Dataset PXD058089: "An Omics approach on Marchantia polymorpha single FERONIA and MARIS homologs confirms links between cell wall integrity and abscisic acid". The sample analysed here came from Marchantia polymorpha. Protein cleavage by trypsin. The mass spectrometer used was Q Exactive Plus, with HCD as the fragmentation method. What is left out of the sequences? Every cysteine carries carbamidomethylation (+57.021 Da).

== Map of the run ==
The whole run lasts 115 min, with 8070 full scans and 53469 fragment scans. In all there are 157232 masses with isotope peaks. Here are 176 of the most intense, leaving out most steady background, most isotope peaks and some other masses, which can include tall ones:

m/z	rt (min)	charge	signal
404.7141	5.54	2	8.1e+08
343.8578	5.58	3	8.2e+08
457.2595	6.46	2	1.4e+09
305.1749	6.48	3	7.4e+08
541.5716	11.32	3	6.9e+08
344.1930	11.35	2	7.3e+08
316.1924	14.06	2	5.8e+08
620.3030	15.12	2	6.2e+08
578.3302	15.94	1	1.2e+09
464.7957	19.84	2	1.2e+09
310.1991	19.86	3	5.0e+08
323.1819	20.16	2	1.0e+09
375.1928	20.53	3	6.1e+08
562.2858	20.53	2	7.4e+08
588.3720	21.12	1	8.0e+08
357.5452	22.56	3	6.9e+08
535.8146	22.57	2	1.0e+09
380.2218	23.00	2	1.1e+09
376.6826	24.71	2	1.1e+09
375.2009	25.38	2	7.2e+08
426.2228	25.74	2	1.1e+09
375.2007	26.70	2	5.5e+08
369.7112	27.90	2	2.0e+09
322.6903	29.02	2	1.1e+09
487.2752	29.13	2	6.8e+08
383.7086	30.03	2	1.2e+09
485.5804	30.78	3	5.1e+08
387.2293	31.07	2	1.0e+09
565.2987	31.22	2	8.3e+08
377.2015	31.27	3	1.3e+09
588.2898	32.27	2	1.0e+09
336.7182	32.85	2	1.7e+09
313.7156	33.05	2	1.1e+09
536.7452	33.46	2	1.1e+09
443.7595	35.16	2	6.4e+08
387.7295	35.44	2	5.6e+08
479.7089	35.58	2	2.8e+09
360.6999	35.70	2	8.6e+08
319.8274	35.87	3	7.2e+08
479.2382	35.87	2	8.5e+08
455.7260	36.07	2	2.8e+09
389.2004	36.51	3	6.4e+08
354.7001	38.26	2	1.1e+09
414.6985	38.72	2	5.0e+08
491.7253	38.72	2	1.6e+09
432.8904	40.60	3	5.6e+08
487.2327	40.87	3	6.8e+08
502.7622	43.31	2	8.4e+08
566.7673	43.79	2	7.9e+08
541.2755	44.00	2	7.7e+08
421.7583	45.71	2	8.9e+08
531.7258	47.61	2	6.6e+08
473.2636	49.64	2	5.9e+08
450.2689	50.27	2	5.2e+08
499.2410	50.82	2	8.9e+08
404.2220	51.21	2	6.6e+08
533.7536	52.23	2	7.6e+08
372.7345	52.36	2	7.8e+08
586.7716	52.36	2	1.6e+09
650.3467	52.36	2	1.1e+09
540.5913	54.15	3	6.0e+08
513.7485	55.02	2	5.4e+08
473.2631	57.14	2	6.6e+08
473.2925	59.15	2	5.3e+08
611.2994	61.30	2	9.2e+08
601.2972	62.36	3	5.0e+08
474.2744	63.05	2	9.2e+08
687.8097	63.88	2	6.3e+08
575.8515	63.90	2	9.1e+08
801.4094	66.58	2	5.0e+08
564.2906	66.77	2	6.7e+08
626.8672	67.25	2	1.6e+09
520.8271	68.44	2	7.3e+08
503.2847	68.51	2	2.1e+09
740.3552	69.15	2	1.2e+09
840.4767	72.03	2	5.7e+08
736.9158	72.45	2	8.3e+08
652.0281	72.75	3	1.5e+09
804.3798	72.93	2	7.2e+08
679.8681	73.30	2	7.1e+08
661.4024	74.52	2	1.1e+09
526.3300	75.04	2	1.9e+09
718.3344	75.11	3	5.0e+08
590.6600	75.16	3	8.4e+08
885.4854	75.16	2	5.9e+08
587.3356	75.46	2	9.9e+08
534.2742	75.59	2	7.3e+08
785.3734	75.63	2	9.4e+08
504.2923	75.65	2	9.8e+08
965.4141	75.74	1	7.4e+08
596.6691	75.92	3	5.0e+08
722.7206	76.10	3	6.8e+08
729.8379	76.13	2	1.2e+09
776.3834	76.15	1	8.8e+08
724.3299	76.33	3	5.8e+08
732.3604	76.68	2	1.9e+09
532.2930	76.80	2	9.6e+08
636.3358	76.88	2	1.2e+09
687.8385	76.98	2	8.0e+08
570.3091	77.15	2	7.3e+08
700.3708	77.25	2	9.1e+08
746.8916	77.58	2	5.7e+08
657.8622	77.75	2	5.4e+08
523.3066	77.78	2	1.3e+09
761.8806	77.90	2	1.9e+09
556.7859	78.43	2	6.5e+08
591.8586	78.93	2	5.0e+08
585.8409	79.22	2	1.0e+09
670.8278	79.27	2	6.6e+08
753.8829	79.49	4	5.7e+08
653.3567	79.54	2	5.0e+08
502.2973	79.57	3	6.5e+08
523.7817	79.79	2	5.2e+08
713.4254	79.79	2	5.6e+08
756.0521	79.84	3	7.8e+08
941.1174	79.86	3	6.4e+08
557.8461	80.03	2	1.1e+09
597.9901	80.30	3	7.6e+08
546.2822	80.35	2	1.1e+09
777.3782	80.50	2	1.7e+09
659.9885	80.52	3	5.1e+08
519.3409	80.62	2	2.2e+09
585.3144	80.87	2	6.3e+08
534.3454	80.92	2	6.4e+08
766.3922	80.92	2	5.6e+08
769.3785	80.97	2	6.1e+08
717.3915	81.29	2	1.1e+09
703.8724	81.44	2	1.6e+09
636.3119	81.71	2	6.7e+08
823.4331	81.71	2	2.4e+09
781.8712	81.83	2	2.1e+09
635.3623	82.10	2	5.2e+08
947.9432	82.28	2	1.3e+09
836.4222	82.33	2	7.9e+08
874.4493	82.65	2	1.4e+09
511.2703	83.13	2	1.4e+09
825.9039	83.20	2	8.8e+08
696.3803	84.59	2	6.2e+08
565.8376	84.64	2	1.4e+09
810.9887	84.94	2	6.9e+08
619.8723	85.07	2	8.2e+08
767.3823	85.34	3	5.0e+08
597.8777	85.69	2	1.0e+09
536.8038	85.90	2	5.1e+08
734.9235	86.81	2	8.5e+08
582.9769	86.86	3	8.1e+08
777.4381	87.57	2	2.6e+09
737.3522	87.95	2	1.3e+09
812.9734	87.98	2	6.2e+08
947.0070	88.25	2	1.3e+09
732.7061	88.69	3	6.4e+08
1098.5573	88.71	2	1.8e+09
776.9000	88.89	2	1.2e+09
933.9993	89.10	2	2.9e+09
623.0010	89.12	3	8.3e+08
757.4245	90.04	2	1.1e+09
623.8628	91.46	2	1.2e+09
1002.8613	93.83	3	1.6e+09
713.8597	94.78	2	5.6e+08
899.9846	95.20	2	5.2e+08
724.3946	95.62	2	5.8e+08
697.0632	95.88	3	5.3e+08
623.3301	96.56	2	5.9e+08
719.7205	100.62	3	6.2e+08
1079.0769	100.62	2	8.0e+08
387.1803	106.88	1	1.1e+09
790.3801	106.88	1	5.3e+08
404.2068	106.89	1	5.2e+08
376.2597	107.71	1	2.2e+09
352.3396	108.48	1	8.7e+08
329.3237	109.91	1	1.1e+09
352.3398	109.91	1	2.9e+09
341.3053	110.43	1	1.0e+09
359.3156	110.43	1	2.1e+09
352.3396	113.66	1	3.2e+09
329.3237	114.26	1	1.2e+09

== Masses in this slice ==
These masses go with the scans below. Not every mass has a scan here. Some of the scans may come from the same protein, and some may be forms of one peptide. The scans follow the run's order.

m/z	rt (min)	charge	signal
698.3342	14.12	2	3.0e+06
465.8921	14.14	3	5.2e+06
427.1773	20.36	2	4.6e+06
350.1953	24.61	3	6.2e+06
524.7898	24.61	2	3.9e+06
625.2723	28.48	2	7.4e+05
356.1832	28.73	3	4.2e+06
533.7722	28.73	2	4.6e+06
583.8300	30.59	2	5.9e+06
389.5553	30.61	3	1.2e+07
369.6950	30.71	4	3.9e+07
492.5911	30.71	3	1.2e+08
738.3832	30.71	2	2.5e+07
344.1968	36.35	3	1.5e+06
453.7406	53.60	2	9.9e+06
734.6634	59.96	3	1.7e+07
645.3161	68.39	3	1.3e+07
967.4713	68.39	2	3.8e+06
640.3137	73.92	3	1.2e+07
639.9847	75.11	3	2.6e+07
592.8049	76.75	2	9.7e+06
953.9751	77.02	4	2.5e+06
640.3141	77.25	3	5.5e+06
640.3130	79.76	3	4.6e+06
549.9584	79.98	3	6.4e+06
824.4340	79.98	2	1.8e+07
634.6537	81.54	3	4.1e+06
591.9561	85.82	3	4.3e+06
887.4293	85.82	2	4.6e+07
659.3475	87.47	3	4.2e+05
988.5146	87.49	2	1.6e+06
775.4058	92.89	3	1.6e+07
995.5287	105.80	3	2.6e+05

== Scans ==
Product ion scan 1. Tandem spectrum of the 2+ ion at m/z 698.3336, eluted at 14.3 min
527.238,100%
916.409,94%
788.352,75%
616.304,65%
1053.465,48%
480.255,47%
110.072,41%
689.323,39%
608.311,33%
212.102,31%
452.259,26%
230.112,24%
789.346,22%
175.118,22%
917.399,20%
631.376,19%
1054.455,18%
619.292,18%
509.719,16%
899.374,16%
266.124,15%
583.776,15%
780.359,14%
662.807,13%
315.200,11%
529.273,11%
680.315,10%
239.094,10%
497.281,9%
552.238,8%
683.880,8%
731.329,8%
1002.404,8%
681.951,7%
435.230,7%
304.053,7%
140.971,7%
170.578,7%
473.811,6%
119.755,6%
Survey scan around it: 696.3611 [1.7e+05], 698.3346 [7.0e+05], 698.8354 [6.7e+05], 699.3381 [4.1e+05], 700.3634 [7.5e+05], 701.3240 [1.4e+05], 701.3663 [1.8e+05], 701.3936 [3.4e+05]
Sequence: ASALHQGDSPQER
How sure: high, 99%
Ions assigned: immonium H = 110.072 | y1 = 175.118 | b3-H2O = 212.102 | b3 = 230.112 | int HQ = 266.124 | a5 = 452.259 | b5 = 480.255 | y9++ = 527.238 | y4 = 529.273 | y10++ = 583.776 | b6 = 608.311 | y5 = 616.304 | y11++ = 619.292 | y12++ = 662.807 | precursor-H2O++ = 689.323 | y6 = 731.329 | b8 = 780.359 | y7 = 788.352 | y8-NH3 = 899.374 | y8 = 916.409 | y9 = 1053.465

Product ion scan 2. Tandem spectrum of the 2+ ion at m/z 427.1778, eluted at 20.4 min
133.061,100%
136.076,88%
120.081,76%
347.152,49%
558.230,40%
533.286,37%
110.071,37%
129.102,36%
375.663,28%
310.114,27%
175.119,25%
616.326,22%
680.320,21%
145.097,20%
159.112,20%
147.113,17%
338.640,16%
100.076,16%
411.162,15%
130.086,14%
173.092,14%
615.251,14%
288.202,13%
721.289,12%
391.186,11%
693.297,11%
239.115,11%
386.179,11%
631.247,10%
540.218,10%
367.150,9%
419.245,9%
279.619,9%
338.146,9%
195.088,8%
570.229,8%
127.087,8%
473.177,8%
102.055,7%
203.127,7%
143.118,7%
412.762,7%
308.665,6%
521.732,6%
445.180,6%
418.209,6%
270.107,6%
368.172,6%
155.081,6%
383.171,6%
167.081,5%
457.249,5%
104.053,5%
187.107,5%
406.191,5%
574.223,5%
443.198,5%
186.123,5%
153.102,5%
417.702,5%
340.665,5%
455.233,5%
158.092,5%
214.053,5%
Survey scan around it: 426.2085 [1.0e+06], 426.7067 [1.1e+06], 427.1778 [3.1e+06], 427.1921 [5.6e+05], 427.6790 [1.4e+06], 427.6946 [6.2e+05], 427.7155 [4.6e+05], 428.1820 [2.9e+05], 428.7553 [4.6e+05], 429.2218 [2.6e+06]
Sequence: FTHGDYGG
How sure: fairly high, 95%
Ions assigned: immonium H = 110.071 | immonium F = 120.081 | y2 = 133.061 | immonium Y = 136.076 | b5++ = 279.619 | int HGD = 310.114 | b3-H2O = 368.172 | b3 = 386.179 | int THGD = 411.162 | b4 = 443.198 | int HGDY = 473.177 | b5-H2O = 540.218 | b5 = 558.230 | a6 = 693.297 | b6 = 721.289

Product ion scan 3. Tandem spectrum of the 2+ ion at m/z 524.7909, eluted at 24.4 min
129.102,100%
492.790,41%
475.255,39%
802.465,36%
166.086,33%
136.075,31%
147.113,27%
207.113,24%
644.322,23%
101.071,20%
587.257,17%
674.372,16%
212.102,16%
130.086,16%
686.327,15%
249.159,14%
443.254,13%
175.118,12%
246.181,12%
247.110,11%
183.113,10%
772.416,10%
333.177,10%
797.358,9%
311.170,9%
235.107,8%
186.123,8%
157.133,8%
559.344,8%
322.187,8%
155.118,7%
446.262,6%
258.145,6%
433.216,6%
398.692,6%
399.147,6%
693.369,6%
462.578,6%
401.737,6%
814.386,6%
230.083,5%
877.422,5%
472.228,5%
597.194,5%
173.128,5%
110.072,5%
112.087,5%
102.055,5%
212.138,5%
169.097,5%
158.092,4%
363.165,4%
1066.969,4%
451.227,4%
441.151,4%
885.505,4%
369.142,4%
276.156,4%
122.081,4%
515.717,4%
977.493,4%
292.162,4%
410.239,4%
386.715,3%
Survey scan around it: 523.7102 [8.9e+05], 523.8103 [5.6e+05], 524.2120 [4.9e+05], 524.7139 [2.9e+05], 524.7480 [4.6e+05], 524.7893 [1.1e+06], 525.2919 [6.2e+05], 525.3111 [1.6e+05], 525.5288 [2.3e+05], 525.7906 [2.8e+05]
Sequence: VM[+15.9949]KDILGEK
How sure: high, 99%
Ions assigned: immonium E = 102.055 | y1-H2O = 129.102 | y1-NH3 = 130.086 | y1 = 147.113 | b2-CH4SO = 183.113 | b2 = 247.110 | y2-H2O = 258.145 | y2 = 276.156 | y3 = 333.177 | y7++ = 401.737 | y8-CH4SO++ = 443.254 | y4 = 446.262 | y8++ = 475.255 | precursor-CH4SO++ = 492.790 | y5 = 559.344 | y6 = 674.372 | y7 = 802.465 | y8-CH4SO = 885.505

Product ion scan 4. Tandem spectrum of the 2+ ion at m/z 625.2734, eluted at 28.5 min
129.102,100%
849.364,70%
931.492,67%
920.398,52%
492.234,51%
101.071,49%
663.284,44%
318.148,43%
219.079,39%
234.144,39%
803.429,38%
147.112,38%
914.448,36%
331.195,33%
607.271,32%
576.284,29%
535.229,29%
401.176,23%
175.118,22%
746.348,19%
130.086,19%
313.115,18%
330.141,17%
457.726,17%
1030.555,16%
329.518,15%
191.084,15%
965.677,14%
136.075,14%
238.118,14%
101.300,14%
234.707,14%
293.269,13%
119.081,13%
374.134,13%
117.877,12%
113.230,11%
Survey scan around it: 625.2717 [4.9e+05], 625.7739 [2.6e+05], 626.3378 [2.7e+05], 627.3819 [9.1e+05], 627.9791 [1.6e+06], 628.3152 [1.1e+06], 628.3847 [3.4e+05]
Sequence: NSQAWQACER
How sure: fairly high, 95%
Ions assigned: immonium Q = 101.071 | y1 = 175.118 | b3-NH3 = 313.115 | b3 = 330.141 | b4 = 401.176 | y4 = 535.229 | y5 = 663.284 | y6 = 849.364 | y7 = 920.398

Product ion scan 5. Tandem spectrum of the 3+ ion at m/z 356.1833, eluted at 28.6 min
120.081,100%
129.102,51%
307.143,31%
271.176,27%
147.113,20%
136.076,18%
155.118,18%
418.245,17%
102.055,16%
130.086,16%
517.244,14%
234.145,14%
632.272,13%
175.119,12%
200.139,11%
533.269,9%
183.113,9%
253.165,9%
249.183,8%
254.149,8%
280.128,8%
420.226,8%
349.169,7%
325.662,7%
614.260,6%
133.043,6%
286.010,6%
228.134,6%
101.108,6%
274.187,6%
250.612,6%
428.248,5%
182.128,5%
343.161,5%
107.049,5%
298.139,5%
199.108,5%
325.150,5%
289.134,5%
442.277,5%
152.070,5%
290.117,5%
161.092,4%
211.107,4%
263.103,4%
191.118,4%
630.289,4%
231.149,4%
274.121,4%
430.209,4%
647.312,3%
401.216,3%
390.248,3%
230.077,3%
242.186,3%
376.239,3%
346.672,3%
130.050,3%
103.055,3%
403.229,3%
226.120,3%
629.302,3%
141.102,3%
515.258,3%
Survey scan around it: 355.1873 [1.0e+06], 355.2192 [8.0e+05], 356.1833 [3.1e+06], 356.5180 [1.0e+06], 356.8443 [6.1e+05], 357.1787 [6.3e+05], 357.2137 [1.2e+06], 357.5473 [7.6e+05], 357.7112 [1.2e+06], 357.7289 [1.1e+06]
Sequence: KAAFDNLCK
How sure: high, 99%
Ions assigned: a1 = 101.108 | immonium F = 120.081 | y1-H2O = 129.102 | y1-NH3 = 130.086 | immonium C(cam) = 133.043 | y1 = 147.113 | b2-H2O = 182.128 | b2-NH3 = 183.113 | b2 = 200.139 | int NL = 228.134 | int DN = 230.077 | b3-H2O = 253.165 | b3-NH3 = 254.149 | int FD = 263.103 | b3 = 271.176 | int LC = 274.121 | y2-H2O = 289.134 | y2-NH3 = 290.117 | y2 = 307.143 | y5++ = 325.150 | int DNL = 343.161 | a4 = 390.248 | b4-NH3 = 401.216 | b4 = 418.245 | y3 = 420.226 | b5-H2O = 515.258 | y4-NH3 = 517.244 | b5 = 533.269 | b6-H2O = 629.302 | b6-NH3 = 630.289 | y5-NH3 = 632.272 | b6 = 647.312

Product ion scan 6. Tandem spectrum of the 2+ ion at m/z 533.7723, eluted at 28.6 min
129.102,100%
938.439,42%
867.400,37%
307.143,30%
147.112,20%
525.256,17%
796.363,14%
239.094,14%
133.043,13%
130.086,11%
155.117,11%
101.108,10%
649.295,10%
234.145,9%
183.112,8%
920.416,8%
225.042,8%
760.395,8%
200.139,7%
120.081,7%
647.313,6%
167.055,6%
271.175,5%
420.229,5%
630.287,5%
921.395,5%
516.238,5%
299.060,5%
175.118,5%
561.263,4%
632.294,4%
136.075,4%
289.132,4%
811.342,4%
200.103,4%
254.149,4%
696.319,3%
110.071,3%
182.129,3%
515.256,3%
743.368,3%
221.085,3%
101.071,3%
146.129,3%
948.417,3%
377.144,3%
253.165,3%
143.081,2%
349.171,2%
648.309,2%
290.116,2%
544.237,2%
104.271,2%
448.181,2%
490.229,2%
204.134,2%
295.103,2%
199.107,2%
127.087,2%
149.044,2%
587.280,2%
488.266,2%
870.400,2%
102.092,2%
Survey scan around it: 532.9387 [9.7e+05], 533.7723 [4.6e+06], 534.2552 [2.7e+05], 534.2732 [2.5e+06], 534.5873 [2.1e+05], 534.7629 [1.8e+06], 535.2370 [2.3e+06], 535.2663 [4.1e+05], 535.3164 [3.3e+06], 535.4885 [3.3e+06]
Same neutral mass as scan 5, in a different charge state and at about the same time. The peaks in common include that scan's b2, b3, b6, y1, y2 and y3.
Sequence: KAAFDNLCK
How sure: high, 99%
Ions assigned: a1 = 101.108 | immonium F = 120.081 | y1-H2O = 129.102 | y1-NH3 = 130.086 | immonium C(cam) = 133.043 | int AA = 143.081 | y1 = 147.112 | b2-H2O = 182.129 | b2-NH3 = 183.112 | b2 = 200.139 | b3-H2O = 253.165 | b3-NH3 = 254.149 | b3 = 271.175 | y2-H2O = 289.132 | y2-NH3 = 290.116 | y2 = 307.143 | int FDN = 377.144 | y3 = 420.229 | int AFDN = 448.181 | int FDNL = 490.229 | b5-H2O = 515.256 | precursor-NH3++ = 525.256 | b6-NH3 = 630.287 | b6 = 647.313 | y5 = 649.295 | b7-NH3 = 743.368 | b7 = 760.395 | y6 = 796.363 | y7 = 867.400 | y8 = 938.439

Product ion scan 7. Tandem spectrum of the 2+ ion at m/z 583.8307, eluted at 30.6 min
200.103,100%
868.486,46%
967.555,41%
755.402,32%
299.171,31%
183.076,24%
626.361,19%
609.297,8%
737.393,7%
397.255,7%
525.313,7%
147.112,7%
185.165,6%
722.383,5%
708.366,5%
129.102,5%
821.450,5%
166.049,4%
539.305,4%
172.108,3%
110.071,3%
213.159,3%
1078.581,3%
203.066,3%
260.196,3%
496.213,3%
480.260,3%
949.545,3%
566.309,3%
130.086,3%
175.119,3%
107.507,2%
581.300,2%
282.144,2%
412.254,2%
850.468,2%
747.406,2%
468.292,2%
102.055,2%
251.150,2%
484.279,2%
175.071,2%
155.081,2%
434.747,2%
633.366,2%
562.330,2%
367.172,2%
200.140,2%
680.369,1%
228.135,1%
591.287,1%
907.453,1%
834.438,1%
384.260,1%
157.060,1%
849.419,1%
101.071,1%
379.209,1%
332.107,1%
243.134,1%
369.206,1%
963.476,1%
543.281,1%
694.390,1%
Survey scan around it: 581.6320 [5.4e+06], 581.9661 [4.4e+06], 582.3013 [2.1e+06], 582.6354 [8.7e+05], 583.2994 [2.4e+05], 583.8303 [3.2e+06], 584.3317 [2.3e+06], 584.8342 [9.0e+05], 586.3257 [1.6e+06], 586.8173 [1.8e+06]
Sequence: AQVIETGAHIK
How sure: high, 99%
Ions assigned: immonium Q = 101.071 | immonium E = 102.055 | immonium H = 110.071 | y1-H2O = 129.102 | y1-NH3 = 130.086 | y1 = 147.112 | a2 = 172.108 | b2-NH3 = 183.076 | int VI-CO = 185.165 | b2 = 200.103 | int QV-CO = 200.140 | int VI = 213.159 | int QV = 228.135 | int IE = 243.134 | int HI = 251.150 | y2 = 260.196 | b3-NH3 = 282.144 | b3 = 299.171 | int TGAH = 367.172 | int GAHI = 379.209 | a4 = 384.260 | y3 = 397.255 | b4 = 412.254 | y8++ = 434.747 | y4 = 468.292 | y9++ = 484.279 | y5 = 525.313 | y10-H2O++ = 539.305 | y6 = 626.361 | y7-H2O = 737.393 | y7 = 755.402 | y8-H2O = 850.468 | y8 = 868.486 | b9 = 907.453 | y9-H2O = 949.545 | y9 = 967.555 | y10-NH3 = 1078.581

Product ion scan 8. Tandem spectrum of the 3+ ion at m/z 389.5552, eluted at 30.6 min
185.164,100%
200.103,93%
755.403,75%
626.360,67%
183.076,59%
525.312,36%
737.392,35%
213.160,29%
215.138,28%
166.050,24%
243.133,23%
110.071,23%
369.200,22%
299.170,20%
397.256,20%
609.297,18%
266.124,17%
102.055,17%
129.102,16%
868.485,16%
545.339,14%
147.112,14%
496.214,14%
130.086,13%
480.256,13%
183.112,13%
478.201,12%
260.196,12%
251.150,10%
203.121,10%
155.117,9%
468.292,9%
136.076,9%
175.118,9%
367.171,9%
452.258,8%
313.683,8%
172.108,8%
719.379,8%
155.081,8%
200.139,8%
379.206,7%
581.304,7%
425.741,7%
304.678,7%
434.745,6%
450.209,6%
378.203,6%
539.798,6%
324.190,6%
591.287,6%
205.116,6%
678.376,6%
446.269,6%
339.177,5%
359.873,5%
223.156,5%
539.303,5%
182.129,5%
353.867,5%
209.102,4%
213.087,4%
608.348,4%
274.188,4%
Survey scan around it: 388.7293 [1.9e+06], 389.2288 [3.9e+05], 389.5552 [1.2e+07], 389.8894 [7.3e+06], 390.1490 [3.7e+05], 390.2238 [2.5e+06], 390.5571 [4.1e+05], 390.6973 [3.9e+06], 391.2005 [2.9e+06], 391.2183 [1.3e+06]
The same neutral mass as scan 7, in a different charge state and at about the same time. Recurring here: that scan's y2, y3, y4, y5, y6, y7, y8 and y8++.
Sequence: AQVIETGAHIK
How sure: high, 99%
Ions assigned: immonium E = 102.055 | immonium H = 110.071 | y1-H2O = 129.102 | y1-NH3 = 130.086 | y1 = 147.112 | a2 = 172.108 | b2-NH3 = 183.076 | int VI-CO = 185.164 | b2 = 200.103 | int AH = 209.102 | int VI = 213.160 | int IE-CO = 215.138 | int HI-CO = 223.156 | int IE = 243.133 | int HI = 251.150 | y2 = 260.196 | int GAH = 266.124 | b3 = 299.170 | y6-H2O++ = 304.678 | y6++ = 313.683 | int TGAH = 367.171 | y7-H2O++ = 369.200 | y7++ = 378.203 | int GAHI = 379.206 | y3 = 397.256 | y8-H2O++ = 425.741 | y8++ = 434.745 | y4 = 468.292 | y5 = 525.312 | y10-H2O++ = 539.303 | y10-NH3++ = 539.798 | y6-H2O = 608.348 | y6 = 626.360 | y7-H2O = 737.392 | y7 = 755.403 | y8 = 868.485

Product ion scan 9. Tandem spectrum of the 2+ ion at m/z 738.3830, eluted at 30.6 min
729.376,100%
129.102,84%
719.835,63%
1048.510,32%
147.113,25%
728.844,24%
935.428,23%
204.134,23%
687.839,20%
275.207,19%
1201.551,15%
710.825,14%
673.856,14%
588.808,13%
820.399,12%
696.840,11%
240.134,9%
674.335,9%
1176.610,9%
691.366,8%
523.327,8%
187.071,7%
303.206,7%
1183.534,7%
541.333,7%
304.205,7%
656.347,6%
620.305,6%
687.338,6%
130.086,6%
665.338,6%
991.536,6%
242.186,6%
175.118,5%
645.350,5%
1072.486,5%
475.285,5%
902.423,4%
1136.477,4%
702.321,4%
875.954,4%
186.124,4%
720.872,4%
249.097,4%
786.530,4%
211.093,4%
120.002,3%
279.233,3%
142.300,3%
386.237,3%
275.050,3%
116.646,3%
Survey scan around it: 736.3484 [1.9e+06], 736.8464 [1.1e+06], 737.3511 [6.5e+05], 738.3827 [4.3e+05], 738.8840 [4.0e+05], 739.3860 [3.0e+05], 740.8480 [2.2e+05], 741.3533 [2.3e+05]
Sequence: EGLKLDESEAEKK
How sure: high, 99%
Ions assigned: y1-H2O = 129.102 | y1-NH3 = 130.086 | y1 = 147.113 | b2 = 187.071 | int LK = 242.186 | y2 = 275.207 | y3-H2O = 386.237 | y4 = 475.285 | b5-H2O = 523.327 | b5 = 541.333 | y10++ = 588.808 | y11++ = 645.350 | b12++ = 665.338 | y12++ = 673.856 | y6-NH3 = 674.335 | y6 = 691.366 | precursor-H2O++ = 729.376 | y7 = 820.399 | y8 = 935.428 | y9 = 1048.510 | y10 = 1176.610 | b11-H2O = 1183.534 | b11 = 1201.551

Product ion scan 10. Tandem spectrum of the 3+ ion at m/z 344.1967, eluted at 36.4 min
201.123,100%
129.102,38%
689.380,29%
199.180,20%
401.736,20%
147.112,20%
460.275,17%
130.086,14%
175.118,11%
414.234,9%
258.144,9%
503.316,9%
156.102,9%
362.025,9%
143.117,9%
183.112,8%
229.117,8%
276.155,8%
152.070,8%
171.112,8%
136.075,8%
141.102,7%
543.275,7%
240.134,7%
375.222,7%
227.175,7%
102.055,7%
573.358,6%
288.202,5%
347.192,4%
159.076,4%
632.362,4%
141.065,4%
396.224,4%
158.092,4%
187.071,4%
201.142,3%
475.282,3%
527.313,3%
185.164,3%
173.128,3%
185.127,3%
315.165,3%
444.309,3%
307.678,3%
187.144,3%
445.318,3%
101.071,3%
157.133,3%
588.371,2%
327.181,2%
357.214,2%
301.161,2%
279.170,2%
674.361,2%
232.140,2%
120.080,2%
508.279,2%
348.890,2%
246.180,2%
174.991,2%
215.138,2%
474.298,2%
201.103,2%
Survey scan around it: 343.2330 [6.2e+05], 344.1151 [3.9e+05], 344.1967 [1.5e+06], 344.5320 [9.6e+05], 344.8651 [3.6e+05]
Sequence: DILGEKVEK
How sure: high, 99%
Ions assigned: immonium E = 102.055 | y1-H2O = 129.102 | y1-NH3 = 130.086 | int LG-CO = 143.117 | y1 = 147.112 | int GE-CO = 159.076 | int LG = 171.112 | int GE = 187.071 | int IL-CO = 199.180 | a2 = 201.123 | int IL = 227.175 | b2 = 229.117 | y2-H2O = 258.144 | y2 = 276.155 | y5-H2O++ = 307.678 | int GEK = 315.165 | y3-H2O = 357.214 | y3 = 375.222 | y7++ = 401.736 | int GEKV = 414.234 | y4 = 503.316 | y5 = 632.362 | y6 = 689.380

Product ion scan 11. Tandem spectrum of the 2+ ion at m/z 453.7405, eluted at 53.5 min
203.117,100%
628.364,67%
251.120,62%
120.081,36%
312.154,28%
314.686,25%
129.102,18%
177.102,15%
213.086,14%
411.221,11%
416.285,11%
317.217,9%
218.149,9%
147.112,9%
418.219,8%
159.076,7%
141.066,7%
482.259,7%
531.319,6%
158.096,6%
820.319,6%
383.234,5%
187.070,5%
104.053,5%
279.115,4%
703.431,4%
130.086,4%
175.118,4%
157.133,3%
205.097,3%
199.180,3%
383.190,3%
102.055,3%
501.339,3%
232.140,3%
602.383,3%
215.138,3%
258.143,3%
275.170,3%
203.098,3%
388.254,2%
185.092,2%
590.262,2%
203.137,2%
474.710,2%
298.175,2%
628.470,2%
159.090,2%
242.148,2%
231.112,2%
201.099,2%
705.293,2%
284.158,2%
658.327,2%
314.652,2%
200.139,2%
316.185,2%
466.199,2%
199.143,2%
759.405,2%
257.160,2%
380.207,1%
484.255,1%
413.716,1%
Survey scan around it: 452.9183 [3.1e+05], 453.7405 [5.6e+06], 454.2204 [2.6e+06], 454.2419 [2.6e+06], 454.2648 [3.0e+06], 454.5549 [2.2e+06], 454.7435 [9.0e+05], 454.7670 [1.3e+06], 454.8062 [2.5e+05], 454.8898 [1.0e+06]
Sequence: FMPDVVAK
How sure: high, 99%
Ions assigned: immonium M = 104.053 | immonium F = 120.081 | y1-H2O = 129.102 | y1-NH3 = 130.086 | y1 = 147.112 | int PD-CO = 185.092 | int VV = 199.143 | y2-H2O = 200.139 | int PD = 213.086 | y2 = 218.149 | a2 = 251.120 | b2 = 279.115 | int PDV = 312.154 | y6++ = 314.686 | y3 = 317.217 | y7++ = 380.207 | int PDVV = 411.221 | y4 = 416.285 | int PDVVA = 482.259 | b5 = 590.262 | y6 = 628.364 | y7 = 759.405

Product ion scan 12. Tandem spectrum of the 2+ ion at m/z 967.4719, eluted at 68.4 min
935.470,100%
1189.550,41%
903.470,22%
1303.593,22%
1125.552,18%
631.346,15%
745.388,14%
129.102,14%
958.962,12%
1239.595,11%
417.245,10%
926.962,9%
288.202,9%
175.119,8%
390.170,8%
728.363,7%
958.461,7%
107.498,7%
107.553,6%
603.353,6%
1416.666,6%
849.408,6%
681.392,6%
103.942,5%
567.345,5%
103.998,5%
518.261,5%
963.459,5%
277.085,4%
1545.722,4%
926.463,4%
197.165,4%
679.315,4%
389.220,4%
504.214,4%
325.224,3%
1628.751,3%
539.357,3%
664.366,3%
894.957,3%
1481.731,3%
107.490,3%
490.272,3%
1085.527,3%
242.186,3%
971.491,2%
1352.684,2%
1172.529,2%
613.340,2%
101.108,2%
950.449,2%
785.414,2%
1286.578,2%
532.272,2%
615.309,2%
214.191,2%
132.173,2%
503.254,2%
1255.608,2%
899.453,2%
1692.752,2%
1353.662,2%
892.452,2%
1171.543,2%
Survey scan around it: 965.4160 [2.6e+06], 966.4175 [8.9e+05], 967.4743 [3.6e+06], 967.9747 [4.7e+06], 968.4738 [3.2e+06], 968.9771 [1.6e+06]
Sequence: KIM[+15.9949]EINPENGIM[+15.9949]DELR
How sure: high, 99%
Ions assigned: a1 = 101.108 | y1 = 175.119 | a2 = 214.191 | b2 = 242.186 | int M[+15.9949]E = 277.085 | y2 = 288.202 | b3-CH4SO = 325.224 | b3 = 389.220 | int IM[+15.9949]E = 390.170 | y3 = 417.245 | a4 = 490.272 | int IM[+15.9949]EI = 503.254 | int M[+15.9949]EIN = 504.214 | b4 = 518.261 | y4 = 532.272 | b5-CH4SO = 567.345 | a5 = 603.353 | b5-H2O = 613.340 | y5-CH4SO = 615.309 | b5 = 631.346 | b6-CH4SO = 681.392 | b6-NH3 = 728.363 | b6 = 745.388 | y7-CH4SO = 785.414 | y7 = 849.408 | y8-CH4SO = 899.453 | precursor-CH4SO++ = 935.470 | precursor-H2O++ = 958.461 | precursor-NH3++ = 958.962 | y8 = 963.459 | b8 = 971.491 | b9 = 1085.527 | y10-CH4SO = 1125.552 | y10-H2O = 1171.543 | y10-NH3 = 1172.529 | y10 = 1189.550 | y11-CH4SO = 1239.595 | y11-NH3 = 1286.578 | y11 = 1303.593 | y12-CH4SO = 1352.684 | y12 = 1416.666 | y13 = 1545.722 | y14-CH4SO = 1628.751 | y14 = 1692.752

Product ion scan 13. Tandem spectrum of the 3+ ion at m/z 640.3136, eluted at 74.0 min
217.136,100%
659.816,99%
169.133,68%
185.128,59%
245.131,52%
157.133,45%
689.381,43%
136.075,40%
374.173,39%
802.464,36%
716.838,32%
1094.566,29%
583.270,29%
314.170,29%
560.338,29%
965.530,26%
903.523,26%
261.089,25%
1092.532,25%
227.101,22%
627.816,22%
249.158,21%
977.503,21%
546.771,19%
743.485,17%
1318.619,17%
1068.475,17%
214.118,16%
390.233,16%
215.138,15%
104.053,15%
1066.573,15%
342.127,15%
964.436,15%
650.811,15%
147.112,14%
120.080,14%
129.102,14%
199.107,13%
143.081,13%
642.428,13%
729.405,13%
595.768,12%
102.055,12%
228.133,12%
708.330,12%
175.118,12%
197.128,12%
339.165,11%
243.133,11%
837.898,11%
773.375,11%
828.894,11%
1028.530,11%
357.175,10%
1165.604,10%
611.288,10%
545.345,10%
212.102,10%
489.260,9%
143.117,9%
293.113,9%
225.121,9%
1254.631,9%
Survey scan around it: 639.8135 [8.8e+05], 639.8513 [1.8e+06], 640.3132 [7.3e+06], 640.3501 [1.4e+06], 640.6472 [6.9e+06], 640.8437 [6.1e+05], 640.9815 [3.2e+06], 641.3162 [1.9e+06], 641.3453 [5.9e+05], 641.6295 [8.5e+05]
Sequence: IMEINPEN[+0.9840]GIM[+15.9949]DELRK
How sure: high, 99%
Ions assigned: immonium E = 102.055 | immonium M = 104.053 | y1-H2O = 129.102 | y1 = 147.112 | a2 = 217.136 | b2 = 245.131 | int EIN-H2O = 339.165 | int PEN[+0.9840] = 342.127 | int EIN = 357.175 | b3 = 374.173 | y8++ = 489.260 | y4 = 545.345 | y9++ = 546.771 | y10++ = 611.288 | y11-CH4SO++ = 627.816 | y11-H2O++ = 650.811 | y11++ = 659.816 | y12-NH3++ = 708.330 | y12++ = 716.838 | y13++ = 773.375 | y14-H2O++ = 828.894 | y14++ = 837.898 | y8 = 977.503 | y9-CH4SO = 1028.530 | y9 = 1092.532 | y11-CH4SO = 1254.631 | y11 = 1318.619

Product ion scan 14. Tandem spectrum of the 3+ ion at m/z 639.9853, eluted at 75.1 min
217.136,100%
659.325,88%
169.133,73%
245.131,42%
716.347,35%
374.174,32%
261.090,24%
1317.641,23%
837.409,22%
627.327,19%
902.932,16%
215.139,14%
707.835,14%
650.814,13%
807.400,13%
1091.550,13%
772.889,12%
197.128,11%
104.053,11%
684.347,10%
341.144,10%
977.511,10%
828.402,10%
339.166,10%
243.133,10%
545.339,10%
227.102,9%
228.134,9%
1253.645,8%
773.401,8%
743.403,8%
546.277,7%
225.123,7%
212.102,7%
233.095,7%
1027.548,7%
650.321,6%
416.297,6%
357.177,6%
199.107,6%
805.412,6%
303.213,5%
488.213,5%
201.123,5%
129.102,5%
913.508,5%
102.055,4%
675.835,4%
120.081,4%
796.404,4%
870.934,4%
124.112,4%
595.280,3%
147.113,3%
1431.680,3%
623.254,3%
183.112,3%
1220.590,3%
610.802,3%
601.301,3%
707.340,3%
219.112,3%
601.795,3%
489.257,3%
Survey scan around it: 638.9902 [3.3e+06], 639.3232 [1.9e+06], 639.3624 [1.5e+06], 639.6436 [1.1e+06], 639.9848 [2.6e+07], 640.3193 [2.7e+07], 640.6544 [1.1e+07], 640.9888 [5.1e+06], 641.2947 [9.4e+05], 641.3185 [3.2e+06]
Against scan 13, the neutral mass is about 0.98 Da lighter. Recurring here: that scan's b2, b3, y1, y4, y8 and y8++. Shifted by that mass, divided by the ion's charge: scan 13's y9 to 1091.550, y9++ to 546.277, y10++ to 610.802, y11 to 1317.641, y11++ to 659.325.
Sequence: IMEINPENGIM[+15.9949]DELRK
How sure: high, 99%
Ions assigned: immonium E = 102.055 | immonium M = 104.053 | y1-H2O = 129.102 | y1 = 147.113 | int PE-CO = 199.107 | int NP = 212.102 | int EI-CO = 215.139 | a2 = 217.136 | int EI-H2O = 225.123 | int PE = 227.102 | int IN = 228.134 | int ME-CO = 233.095 | int EI = 243.133 | b2 = 245.131 | int ME = 261.090 | y2 = 303.213 | int EIN-H2O = 339.166 | int NPE = 341.144 | int EIN = 357.177 | b3 = 374.174 | y3 = 416.297 | int MEIN = 488.213 | y8++ = 489.257 | y4 = 545.339 | y9++ = 546.277 | b5 = 601.301 | y10-H2O++ = 601.795 | y10++ = 610.802 | y11-CH4SO++ = 627.327 | y11-H2O++ = 650.321 | y11-NH3++ = 650.814 | y11++ = 659.325 | y12-CH4SO++ = 684.347 | y12-H2O++ = 707.340 | y12-NH3++ = 707.835 | y12++ = 716.347 | y6-CH4SO = 743.403 | y13++ = 772.889 | y14-CH4SO++ = 805.412 | y6 = 807.400 | y14-H2O++ = 828.402 | y14++ = 837.409 | y15-CH4SO++ = 870.934 | y15++ = 902.932 | y8-CH4SO = 913.508 | y8 = 977.511 | y9-CH4SO = 1027.548 | y9 = 1091.550 | y10 = 1220.590 | y11-CH4SO = 1253.645 | y11 = 1317.641 | y12 = 1431.680

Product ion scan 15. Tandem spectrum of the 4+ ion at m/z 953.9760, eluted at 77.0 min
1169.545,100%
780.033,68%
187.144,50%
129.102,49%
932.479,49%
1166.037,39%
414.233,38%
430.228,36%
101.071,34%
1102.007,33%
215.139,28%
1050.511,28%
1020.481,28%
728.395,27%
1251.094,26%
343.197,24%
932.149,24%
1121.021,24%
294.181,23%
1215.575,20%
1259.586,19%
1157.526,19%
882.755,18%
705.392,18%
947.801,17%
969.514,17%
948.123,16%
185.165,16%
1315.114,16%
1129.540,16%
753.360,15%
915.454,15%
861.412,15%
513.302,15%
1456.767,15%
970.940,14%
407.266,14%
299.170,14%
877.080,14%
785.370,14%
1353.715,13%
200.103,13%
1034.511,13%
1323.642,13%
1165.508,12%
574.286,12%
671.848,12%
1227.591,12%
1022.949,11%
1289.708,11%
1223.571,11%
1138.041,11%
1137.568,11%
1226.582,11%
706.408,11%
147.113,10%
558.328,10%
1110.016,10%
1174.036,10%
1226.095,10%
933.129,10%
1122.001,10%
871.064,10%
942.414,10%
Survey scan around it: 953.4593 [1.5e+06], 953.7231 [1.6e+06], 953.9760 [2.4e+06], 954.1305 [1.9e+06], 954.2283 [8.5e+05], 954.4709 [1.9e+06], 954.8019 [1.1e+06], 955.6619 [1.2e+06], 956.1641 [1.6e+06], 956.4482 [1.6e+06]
Sequence: QPLLDKEDQPPVLPPSSYNGSESQGLAEEPKGEFK with an M+2 precursor
How sure: low, 60%
Ions assigned: a1 = 101.071 | y1-H2O = 129.102 | y1 = 147.113 | y2 = 294.181 | int QGL = 299.170 | int PPVL = 407.266 | b10-NH3++ = 574.286 | b12-H2O++ = 671.848 | y6 = 705.392 | b13-H2O++ = 728.395 | y22+++ = 780.033 | y26+++ = 915.454 | y9 = 1034.511 | b9-NH3 = 1050.511 | y21++ = 1121.021 | y22++ = 1169.545 | y23++ = 1226.095 | b25-H2O++ = 1323.642 | b13-NH3 = 1456.767

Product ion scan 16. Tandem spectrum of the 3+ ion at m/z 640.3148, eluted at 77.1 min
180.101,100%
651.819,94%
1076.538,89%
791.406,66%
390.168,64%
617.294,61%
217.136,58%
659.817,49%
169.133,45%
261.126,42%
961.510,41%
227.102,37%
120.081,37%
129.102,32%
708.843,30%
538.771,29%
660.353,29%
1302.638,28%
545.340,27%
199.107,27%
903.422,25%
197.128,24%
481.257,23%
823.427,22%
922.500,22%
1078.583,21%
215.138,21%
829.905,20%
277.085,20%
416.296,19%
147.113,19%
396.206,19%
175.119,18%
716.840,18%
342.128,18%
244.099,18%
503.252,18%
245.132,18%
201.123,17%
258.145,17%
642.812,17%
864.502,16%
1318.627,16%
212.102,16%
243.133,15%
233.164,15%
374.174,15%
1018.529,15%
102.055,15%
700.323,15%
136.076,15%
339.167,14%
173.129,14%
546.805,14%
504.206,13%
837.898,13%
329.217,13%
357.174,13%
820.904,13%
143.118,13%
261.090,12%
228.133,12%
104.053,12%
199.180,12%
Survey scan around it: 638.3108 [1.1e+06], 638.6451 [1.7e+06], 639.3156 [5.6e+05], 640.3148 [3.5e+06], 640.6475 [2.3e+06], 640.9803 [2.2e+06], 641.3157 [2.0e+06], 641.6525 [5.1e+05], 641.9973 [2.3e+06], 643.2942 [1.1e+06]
Compared with scan 14, this peptide measures about 0.99 Da heavier. Shared peaks include that scan's y1, y3 and y4. Shifted by that mass, divided by the ion's charge: scan 14's y15++ to 903.422.
Sequence: IM[+15.9949]EINPEN[+0.9840]GIMDELRK
How sure: high, 99%
Ions assigned: immonium E = 102.055 | immonium M = 104.053 | y1-H2O = 129.102 | y1 = 147.113 | b2-CH4SO = 197.128 | int PE-CO = 199.107 | int NP = 212.102 | int EI-CO = 215.138 | int IM-CO = 217.136 | int PE = 227.102 | int IN = 228.133 | int EI = 243.133 | int IM = 245.132 | b2 = 261.126 | int M[+15.9949]E = 277.085 | int EIN-H2O = 339.167 | int PEN[+0.9840] = 342.128 | int EIN = 357.174 | b3 = 390.168 | y6++ = 396.206 | y3 = 416.296 | y8++ = 481.257 | b4 = 503.252 | y9++ = 538.771 | y4 = 545.340 | b5 = 617.294 | y11-H2O++ = 642.812 | y11++ = 651.819 | y12-NH3++ = 700.323 | y12++ = 708.843 | y6 = 791.406 | y14-H2O++ = 820.904 | y14++ = 829.905 | y15++ = 903.422 | y8 = 961.510 | y9 = 1076.538 | y11 = 1302.638

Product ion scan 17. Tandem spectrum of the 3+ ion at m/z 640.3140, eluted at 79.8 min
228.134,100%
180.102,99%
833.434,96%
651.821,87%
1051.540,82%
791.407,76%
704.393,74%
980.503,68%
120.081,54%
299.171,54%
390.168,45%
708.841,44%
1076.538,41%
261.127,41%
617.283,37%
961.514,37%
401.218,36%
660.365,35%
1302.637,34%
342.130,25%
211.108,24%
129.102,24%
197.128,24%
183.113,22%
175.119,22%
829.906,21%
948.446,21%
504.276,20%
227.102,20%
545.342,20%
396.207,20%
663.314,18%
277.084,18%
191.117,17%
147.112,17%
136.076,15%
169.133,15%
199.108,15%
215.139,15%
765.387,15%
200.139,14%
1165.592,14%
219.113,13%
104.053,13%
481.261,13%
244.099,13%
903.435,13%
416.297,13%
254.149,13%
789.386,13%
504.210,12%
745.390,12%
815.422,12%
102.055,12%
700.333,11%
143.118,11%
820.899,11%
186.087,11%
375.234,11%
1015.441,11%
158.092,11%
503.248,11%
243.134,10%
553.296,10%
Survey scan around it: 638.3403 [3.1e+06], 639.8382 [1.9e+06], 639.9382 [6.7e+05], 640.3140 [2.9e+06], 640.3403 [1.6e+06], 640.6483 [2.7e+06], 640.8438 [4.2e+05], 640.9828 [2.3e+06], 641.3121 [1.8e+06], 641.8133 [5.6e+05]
The same precursor as scan 16, but 3 min later. Shared peaks include scan 16's y8, y8++, y9, y11, y11++, y12++, y14++ and y15++.
Sequence: IM[+15.9949]EINPEN[+0.9840]GIMDELRK
How sure: high, 99%
Ions assigned: immonium E = 102.055 | immonium M = 104.053 | y1-H2O = 129.102 | y1 = 147.112 | b2-CH4SO = 197.128 | y3-NH3++ = 200.139 | b2 = 261.127 | int PEN[+0.9840] = 342.130 | b3 = 390.168 | y6++ = 396.207 | y3 = 416.297 | y8++ = 481.261 | b4 = 503.248 | int M[+15.9949]EIN = 504.210 | y4 = 545.342 | b5-CH4SO = 553.296 | y11++ = 651.821 | y5 = 660.365 | y12-NH3++ = 700.333 | y12++ = 708.841 | y13++ = 765.387 | y6 = 791.407 | y14-H2O++ = 820.899 | y14++ = 829.906 | y15++ = 903.435 | y8 = 961.514 | b9 = 1015.441 | y9 = 1076.538 | y11 = 1302.637

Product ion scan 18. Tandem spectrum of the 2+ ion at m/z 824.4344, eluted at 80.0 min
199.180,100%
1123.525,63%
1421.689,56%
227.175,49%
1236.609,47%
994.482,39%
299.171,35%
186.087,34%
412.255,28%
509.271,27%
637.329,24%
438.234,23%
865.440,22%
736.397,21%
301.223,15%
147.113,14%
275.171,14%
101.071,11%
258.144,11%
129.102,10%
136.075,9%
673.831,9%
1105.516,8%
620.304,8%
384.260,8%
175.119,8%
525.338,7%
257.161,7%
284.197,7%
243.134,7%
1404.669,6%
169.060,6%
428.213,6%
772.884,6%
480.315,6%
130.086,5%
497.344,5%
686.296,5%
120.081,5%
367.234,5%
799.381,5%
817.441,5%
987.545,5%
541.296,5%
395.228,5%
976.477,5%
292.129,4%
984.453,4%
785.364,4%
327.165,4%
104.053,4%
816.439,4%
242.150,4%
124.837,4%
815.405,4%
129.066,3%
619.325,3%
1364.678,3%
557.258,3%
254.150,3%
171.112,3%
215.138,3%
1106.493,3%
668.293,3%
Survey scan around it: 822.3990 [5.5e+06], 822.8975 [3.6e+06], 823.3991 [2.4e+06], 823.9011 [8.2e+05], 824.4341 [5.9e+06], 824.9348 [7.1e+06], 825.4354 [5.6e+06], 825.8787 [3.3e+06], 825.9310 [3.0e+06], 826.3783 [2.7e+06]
Sequence: LIGQLEEEVQAYQK
How sure: high, 99%
Ions assigned: immonium Q = 101.071 | y1-H2O = 129.102 | y1-NH3 = 130.086 | immonium Y = 136.075 | y1 = 147.113 | int IG = 171.112 | int GQ = 186.087 | a2 = 199.180 | int LE-CO = 215.138 | b2 = 227.175 | int QL = 242.150 | int LE = 243.134 | y2-H2O = 257.161 | y2-NH3 = 258.144 | y2 = 275.171 | b3 = 284.197 | int YQ = 292.129 | int IGQ = 299.171 | a4 = 384.260 | b4-NH3 = 395.228 | b4 = 412.255 | int GQLE = 428.213 | y3 = 438.234 | a5 = 497.344 | y4 = 509.271 | b5 = 525.338 | y5-NH3 = 620.304 | y5 = 637.329 | y11-H2O++ = 673.831 | y6 = 736.397 | y7 = 865.440 | y8-H2O = 976.477 | y8 = 994.482 | y9-H2O = 1105.516 | y9-NH3 = 1106.493 | y9 = 1123.525 | y10 = 1236.609 | y11 = 1364.678 | y12-NH3 = 1404.669 | y12 = 1421.689

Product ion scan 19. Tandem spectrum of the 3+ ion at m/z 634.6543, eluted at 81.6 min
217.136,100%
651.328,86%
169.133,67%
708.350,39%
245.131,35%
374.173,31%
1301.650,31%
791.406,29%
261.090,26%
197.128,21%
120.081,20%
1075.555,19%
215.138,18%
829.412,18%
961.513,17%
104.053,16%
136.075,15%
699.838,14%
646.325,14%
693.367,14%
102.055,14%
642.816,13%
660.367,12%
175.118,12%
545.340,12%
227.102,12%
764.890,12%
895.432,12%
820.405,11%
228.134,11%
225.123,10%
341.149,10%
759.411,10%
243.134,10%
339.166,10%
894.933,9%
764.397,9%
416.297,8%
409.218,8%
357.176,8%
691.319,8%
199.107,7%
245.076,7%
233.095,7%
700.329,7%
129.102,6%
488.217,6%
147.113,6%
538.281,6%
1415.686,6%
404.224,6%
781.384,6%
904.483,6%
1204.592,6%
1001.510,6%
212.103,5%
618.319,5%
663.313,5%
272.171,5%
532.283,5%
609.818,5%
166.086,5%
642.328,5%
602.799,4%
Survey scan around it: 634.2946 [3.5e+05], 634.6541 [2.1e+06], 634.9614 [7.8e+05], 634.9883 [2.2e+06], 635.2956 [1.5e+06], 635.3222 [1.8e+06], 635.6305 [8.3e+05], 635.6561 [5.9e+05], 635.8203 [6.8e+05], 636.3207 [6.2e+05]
Compared with scan 14, the neutral mass is about 15.99 Da lighter. The peaks in common include that scan's b2, b3, y1, y3 and y4. Moved by the same mass, divided by the ion's charge: that scan's y6 to 791.406, y8 to 961.513, y9 to 1075.555, y9++ to 538.281, y10 to 1204.592.
Sequence: IMEINPENGIMDELRK
How sure: high, 99%
Ions assigned: immonium E = 102.055 | immonium M = 104.053 | y1-H2O = 129.102 | y1 = 147.113 | int PE-CO = 199.107 | int NP = 212.103 | int EI-CO = 215.138 | a2 = 217.136 | int EI-H2O = 225.123 | int PE = 227.102 | int IN = 228.134 | int ME-CO = 233.095 | int EI = 243.134 | int DE = 245.076 | b2 = 245.131 | int ME = 261.090 | int EIN-H2O = 339.166 | int EIN = 357.176 | b3 = 374.173 | y3 = 416.297 | int MEIN = 488.217 | y9++ = 538.281 | y4 = 545.340 | y10++ = 602.799 | y11-H2O++ = 642.328 | y11-NH3++ = 642.816 | y11++ = 651.328 | y5 = 660.367 | y12-NH3++ = 699.838 | y12++ = 708.350 | y13++ = 764.890 | y6 = 791.406 | y14-H2O++ = 820.405 | y14++ = 829.412 | y15++ = 894.933 | y15++ isotope = 895.432 | y7 = 904.483 | y8 = 961.513 | y9 = 1075.555 | y10 = 1204.592 | y11 = 1301.650 | y12 = 1415.686

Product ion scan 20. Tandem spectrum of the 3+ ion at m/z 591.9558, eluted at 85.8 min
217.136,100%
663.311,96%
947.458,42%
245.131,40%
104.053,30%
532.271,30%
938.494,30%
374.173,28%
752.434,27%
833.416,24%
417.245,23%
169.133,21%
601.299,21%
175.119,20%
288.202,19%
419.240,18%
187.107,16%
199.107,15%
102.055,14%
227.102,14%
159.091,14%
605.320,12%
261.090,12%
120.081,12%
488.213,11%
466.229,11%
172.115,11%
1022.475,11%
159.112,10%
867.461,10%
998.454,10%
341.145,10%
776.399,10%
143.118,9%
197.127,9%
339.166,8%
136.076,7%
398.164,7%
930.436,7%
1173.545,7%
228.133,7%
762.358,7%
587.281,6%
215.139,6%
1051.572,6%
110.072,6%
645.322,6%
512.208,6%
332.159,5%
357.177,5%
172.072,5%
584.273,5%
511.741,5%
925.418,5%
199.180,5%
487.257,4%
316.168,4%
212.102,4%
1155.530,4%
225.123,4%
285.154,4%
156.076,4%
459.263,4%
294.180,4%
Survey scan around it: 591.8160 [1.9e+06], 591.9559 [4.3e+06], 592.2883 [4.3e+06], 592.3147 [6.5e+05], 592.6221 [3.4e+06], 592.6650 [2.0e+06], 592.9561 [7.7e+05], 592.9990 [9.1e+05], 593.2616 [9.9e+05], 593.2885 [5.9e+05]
Relative to scan 19, this peptide measures about 128.10 Da lighter. Shared peaks include scan 19's b2 and b3. Shifted by that mass: that scan's y3 to 288.202 (y2 here), y4 to 417.245 (y3 here), y5 to 532.271 (y4 here), y6 to 663.311 (y5 here), y7 to 776.399 (y6 here).
Sequence: IMEINPENGIMDELR
How sure: high, 99%
Ions assigned: immonium E = 102.055 | immonium M = 104.053 | int NG = 172.072 | y1 = 175.119 | int PE-CO = 199.107 | int NP = 212.102 | a2 = 217.136 | int PE = 227.102 | int IN = 228.133 | b2 = 245.131 | int ME = 261.090 | int NGI = 285.154 | y2 = 288.202 | y5++ = 332.159 | int EIN-H2O = 339.166 | int NPE = 341.145 | int EIN = 357.177 | b3 = 374.173 | int PENG = 398.164 | y3 = 417.245 | a4 = 459.263 | b4 = 487.257 | int MEIN = 488.213 | y4 = 532.271 | b5-NH3 = 584.273 | y10++ = 587.281 | b5 = 601.299 | y5 = 663.311 | y6 = 776.399 | y7 = 833.416 | y8-NH3 = 930.436 | y8 = 947.458 | b9 = 998.454 | y10 = 1173.545

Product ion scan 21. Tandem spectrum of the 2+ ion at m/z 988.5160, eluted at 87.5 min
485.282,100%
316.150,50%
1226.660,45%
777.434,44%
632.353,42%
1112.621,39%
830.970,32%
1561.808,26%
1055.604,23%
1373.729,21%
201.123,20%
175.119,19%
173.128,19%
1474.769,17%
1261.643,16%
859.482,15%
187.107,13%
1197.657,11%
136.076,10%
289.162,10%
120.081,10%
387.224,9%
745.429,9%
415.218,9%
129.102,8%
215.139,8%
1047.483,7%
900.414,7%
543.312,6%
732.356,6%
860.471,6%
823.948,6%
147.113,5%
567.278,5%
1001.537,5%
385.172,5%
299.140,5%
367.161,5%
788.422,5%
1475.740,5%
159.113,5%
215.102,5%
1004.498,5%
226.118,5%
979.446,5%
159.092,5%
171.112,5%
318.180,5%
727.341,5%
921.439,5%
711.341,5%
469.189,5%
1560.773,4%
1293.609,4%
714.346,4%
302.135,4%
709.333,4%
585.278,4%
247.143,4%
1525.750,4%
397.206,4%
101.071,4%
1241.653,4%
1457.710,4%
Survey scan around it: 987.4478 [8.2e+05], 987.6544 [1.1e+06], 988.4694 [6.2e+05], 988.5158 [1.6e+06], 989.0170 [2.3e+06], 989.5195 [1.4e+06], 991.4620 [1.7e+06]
Sequence: TVDVSTFNGPVNIFPVNR
How sure: high, 99%
Ions assigned: immonium F = 120.081 | int VS-CO = 159.113 | a2 = 173.128 | y1 = 175.119 | int VS = 187.107 | b2 = 201.123 | int VD = 215.102 | y2 = 289.162 | int DVS = 302.135 | b3 = 316.150 | a4 = 387.224 | b4-H2O = 397.206 | b4 = 415.218 | y4 = 485.282 | y5 = 632.353 | b7-H2O = 732.356 | y6 = 745.429 | y7 = 859.482 | b9 = 921.439 | y9 = 1055.604 | y10 = 1112.621 | y11 = 1226.660 | y12 = 1373.729 | y13 = 1474.769 | y14 = 1561.808

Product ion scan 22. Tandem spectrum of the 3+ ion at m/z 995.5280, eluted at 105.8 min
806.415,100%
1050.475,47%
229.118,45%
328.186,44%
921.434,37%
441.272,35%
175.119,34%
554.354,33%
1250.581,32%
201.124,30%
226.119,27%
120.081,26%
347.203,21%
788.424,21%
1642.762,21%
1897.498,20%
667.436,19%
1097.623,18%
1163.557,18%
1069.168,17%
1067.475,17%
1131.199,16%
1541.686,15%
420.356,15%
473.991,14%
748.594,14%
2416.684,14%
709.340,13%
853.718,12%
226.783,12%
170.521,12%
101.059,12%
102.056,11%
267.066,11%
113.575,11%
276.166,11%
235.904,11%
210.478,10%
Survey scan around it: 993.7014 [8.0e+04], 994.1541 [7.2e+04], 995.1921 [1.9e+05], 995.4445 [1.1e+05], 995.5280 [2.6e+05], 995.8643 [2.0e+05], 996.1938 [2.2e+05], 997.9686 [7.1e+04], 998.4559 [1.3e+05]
Sequence: DLVLLLFETALITSGFSLEDPNTFATR with an M+1 precursor
How sure: high, 99%
Ions assigned: immonium E = 102.056 | immonium F = 120.081 | y1 = 175.119 | a2 = 201.124 | b2 = 229.118 | y2 = 276.166 | b3 = 328.186 | y3 = 347.203 | b4 = 441.272 | b5 = 554.354 | b6 = 667.436 | y7 = 806.415 | y8 = 921.434 | y9 = 1050.475 | b10-H2O = 1097.623 | y10 = 1163.557 | y15 = 1642.762

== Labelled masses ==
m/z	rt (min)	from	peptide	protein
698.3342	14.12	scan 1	ASALHQGDSPQER	Uncharacterized protein (A0A176WTT7)
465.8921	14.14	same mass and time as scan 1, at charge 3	ASALHQGDSPQER	Uncharacterized protein (A0A176WTT7)
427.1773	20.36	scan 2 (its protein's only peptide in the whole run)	FTHGDYGG	RRM domain-containing protein (A0A176W013) (rests on one peptide)
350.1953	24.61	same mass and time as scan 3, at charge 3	VM[+15.9949]KDILGEK	Histidine kinase/HSP90-like ATPase domain-containing protein (A0A176VW23)
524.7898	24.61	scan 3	VM[+15.9949]KDILGEK	Histidine kinase/HSP90-like ATPase domain-containing protein (A0A176VW23)
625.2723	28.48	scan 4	NSQAWQACER	cytokinin dehydrogenase (A0A176VZ76)
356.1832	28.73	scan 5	KAAFDNLCK	Histidine kinase/HSP90-like ATPase domain-containing protein (A0A176VW23)
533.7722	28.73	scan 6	KAAFDNLCK	Histidine kinase/HSP90-like ATPase domain-containing protein (A0A176VW23)
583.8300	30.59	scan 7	AQVIETGAHIK	Uncharacterized protein (A0A176WTT7)
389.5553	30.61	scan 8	AQVIETGAHIK	Uncharacterized protein (A0A176WTT7)
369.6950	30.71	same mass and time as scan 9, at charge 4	EGLKLDESEAEKK	Histidine kinase/HSP90-like ATPase domain-containing protein (A0A176VW23)
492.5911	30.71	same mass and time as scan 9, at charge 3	EGLKLDESEAEKK	Histidine kinase/HSP90-like ATPase domain-containing protein (A0A176VW23)
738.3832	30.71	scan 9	EGLKLDESEAEKK	Histidine kinase/HSP90-like ATPase domain-containing protein (A0A176VW23)
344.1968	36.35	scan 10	DILGEKVEK	Histidine kinase/HSP90-like ATPase domain-containing protein (A0A176VW23)
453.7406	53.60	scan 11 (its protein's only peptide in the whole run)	FMPDVVAK	Rhodanese domain-containing protein (A0A176W8Y3) (rests on one peptide)
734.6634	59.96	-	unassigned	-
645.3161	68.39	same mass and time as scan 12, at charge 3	KIM[+15.9949]EINPENGIM[+15.9949]DELR	Histidine kinase/HSP90-like ATPase domain-containing protein (A0A176VW23)
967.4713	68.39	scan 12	KIM[+15.9949]EINPENGIM[+15.9949]DELR	Histidine kinase/HSP90-like ATPase domain-containing protein (A0A176VW23)
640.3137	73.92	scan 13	IMEINPEN[+0.9840]GIM[+15.9949]DELRK	Histidine kinase/HSP90-like ATPase domain-containing protein (A0A176VW23)
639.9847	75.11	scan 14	IMEINPENGIM[+15.9949]DELRK	Histidine kinase/HSP90-like ATPase domain-containing protein (A0A176VW23)
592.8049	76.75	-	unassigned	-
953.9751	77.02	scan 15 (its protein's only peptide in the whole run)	QPLLDKEDQPPVLPPSSYNGSESQGLAEEPKGEFK with an M+2 precursor (uncertain)	Protein DETOXIFICATION (A0A176WKX0), if the peptide is right (rests on one peptide)
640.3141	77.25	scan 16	IM[+15.9949]EINPEN[+0.9840]GIMDELRK	Histidine kinase/HSP90-like ATPase domain-containing protein (A0A176VW23)
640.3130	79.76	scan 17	IM[+15.9949]EINPEN[+0.9840]GIMDELRK	Histidine kinase/HSP90-like ATPase domain-containing protein (A0A176VW23)
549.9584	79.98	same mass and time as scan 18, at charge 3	LIGQLEEEVQAYQK	Uncharacterized protein (A0A176WTT7)
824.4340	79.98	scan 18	LIGQLEEEVQAYQK	Uncharacterized protein (A0A176WTT7)
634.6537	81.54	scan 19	IMEINPENGIMDELRK	Histidine kinase/HSP90-like ATPase domain-containing protein (A0A176VW23)
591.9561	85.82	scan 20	IMEINPENGIMDELR	Histidine kinase/HSP90-like ATPase domain-containing protein (A0A176VW23)
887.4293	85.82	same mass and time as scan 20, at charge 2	IMEINPENGIMDELR	Histidine kinase/HSP90-like ATPase domain-containing protein (A0A176VW23)
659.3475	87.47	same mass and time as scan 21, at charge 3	TVDVSTFNGPVNIFPVNR	cytokinin dehydrogenase (A0A176VZ76)
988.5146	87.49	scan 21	TVDVSTFNGPVNIFPVNR	cytokinin dehydrogenase (A0A176VZ76)
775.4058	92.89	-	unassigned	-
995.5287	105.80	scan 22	DLVLLLFETALITSGFSLEDPNTFATR with an M+1 precursor	Histidine kinase/HSP90-like ATPase domain-containing protein (A0A176VW23)

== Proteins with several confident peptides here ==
- Scans 1, 7, 8 and 18: 3 peptides of Uncharacterized protein (AXG93_1154s1460, A0A176WTT7). These scans cover residues 307-319, 557-570 and 624-634 of its 706 residues.
- Scans 3, 5, 6, 9, 10, 12, 13, 14, 16, 17, 19, 20 and 22: 8 peptides of Histidine kinase/HSP90-like ATPase domain-containing protein (AXG93_523s1080, A0A176VW23). These scans cover residues 644-656, 662-682, 729-745 and 758-784 of its 825 residues.
- Scans 4 and 21: 2 peptides of cytokinin dehydrogenase (AXG93_1480s1040, A0A176VZ76). These scans cover residues 484-501 and 542-551 of its 608 residues.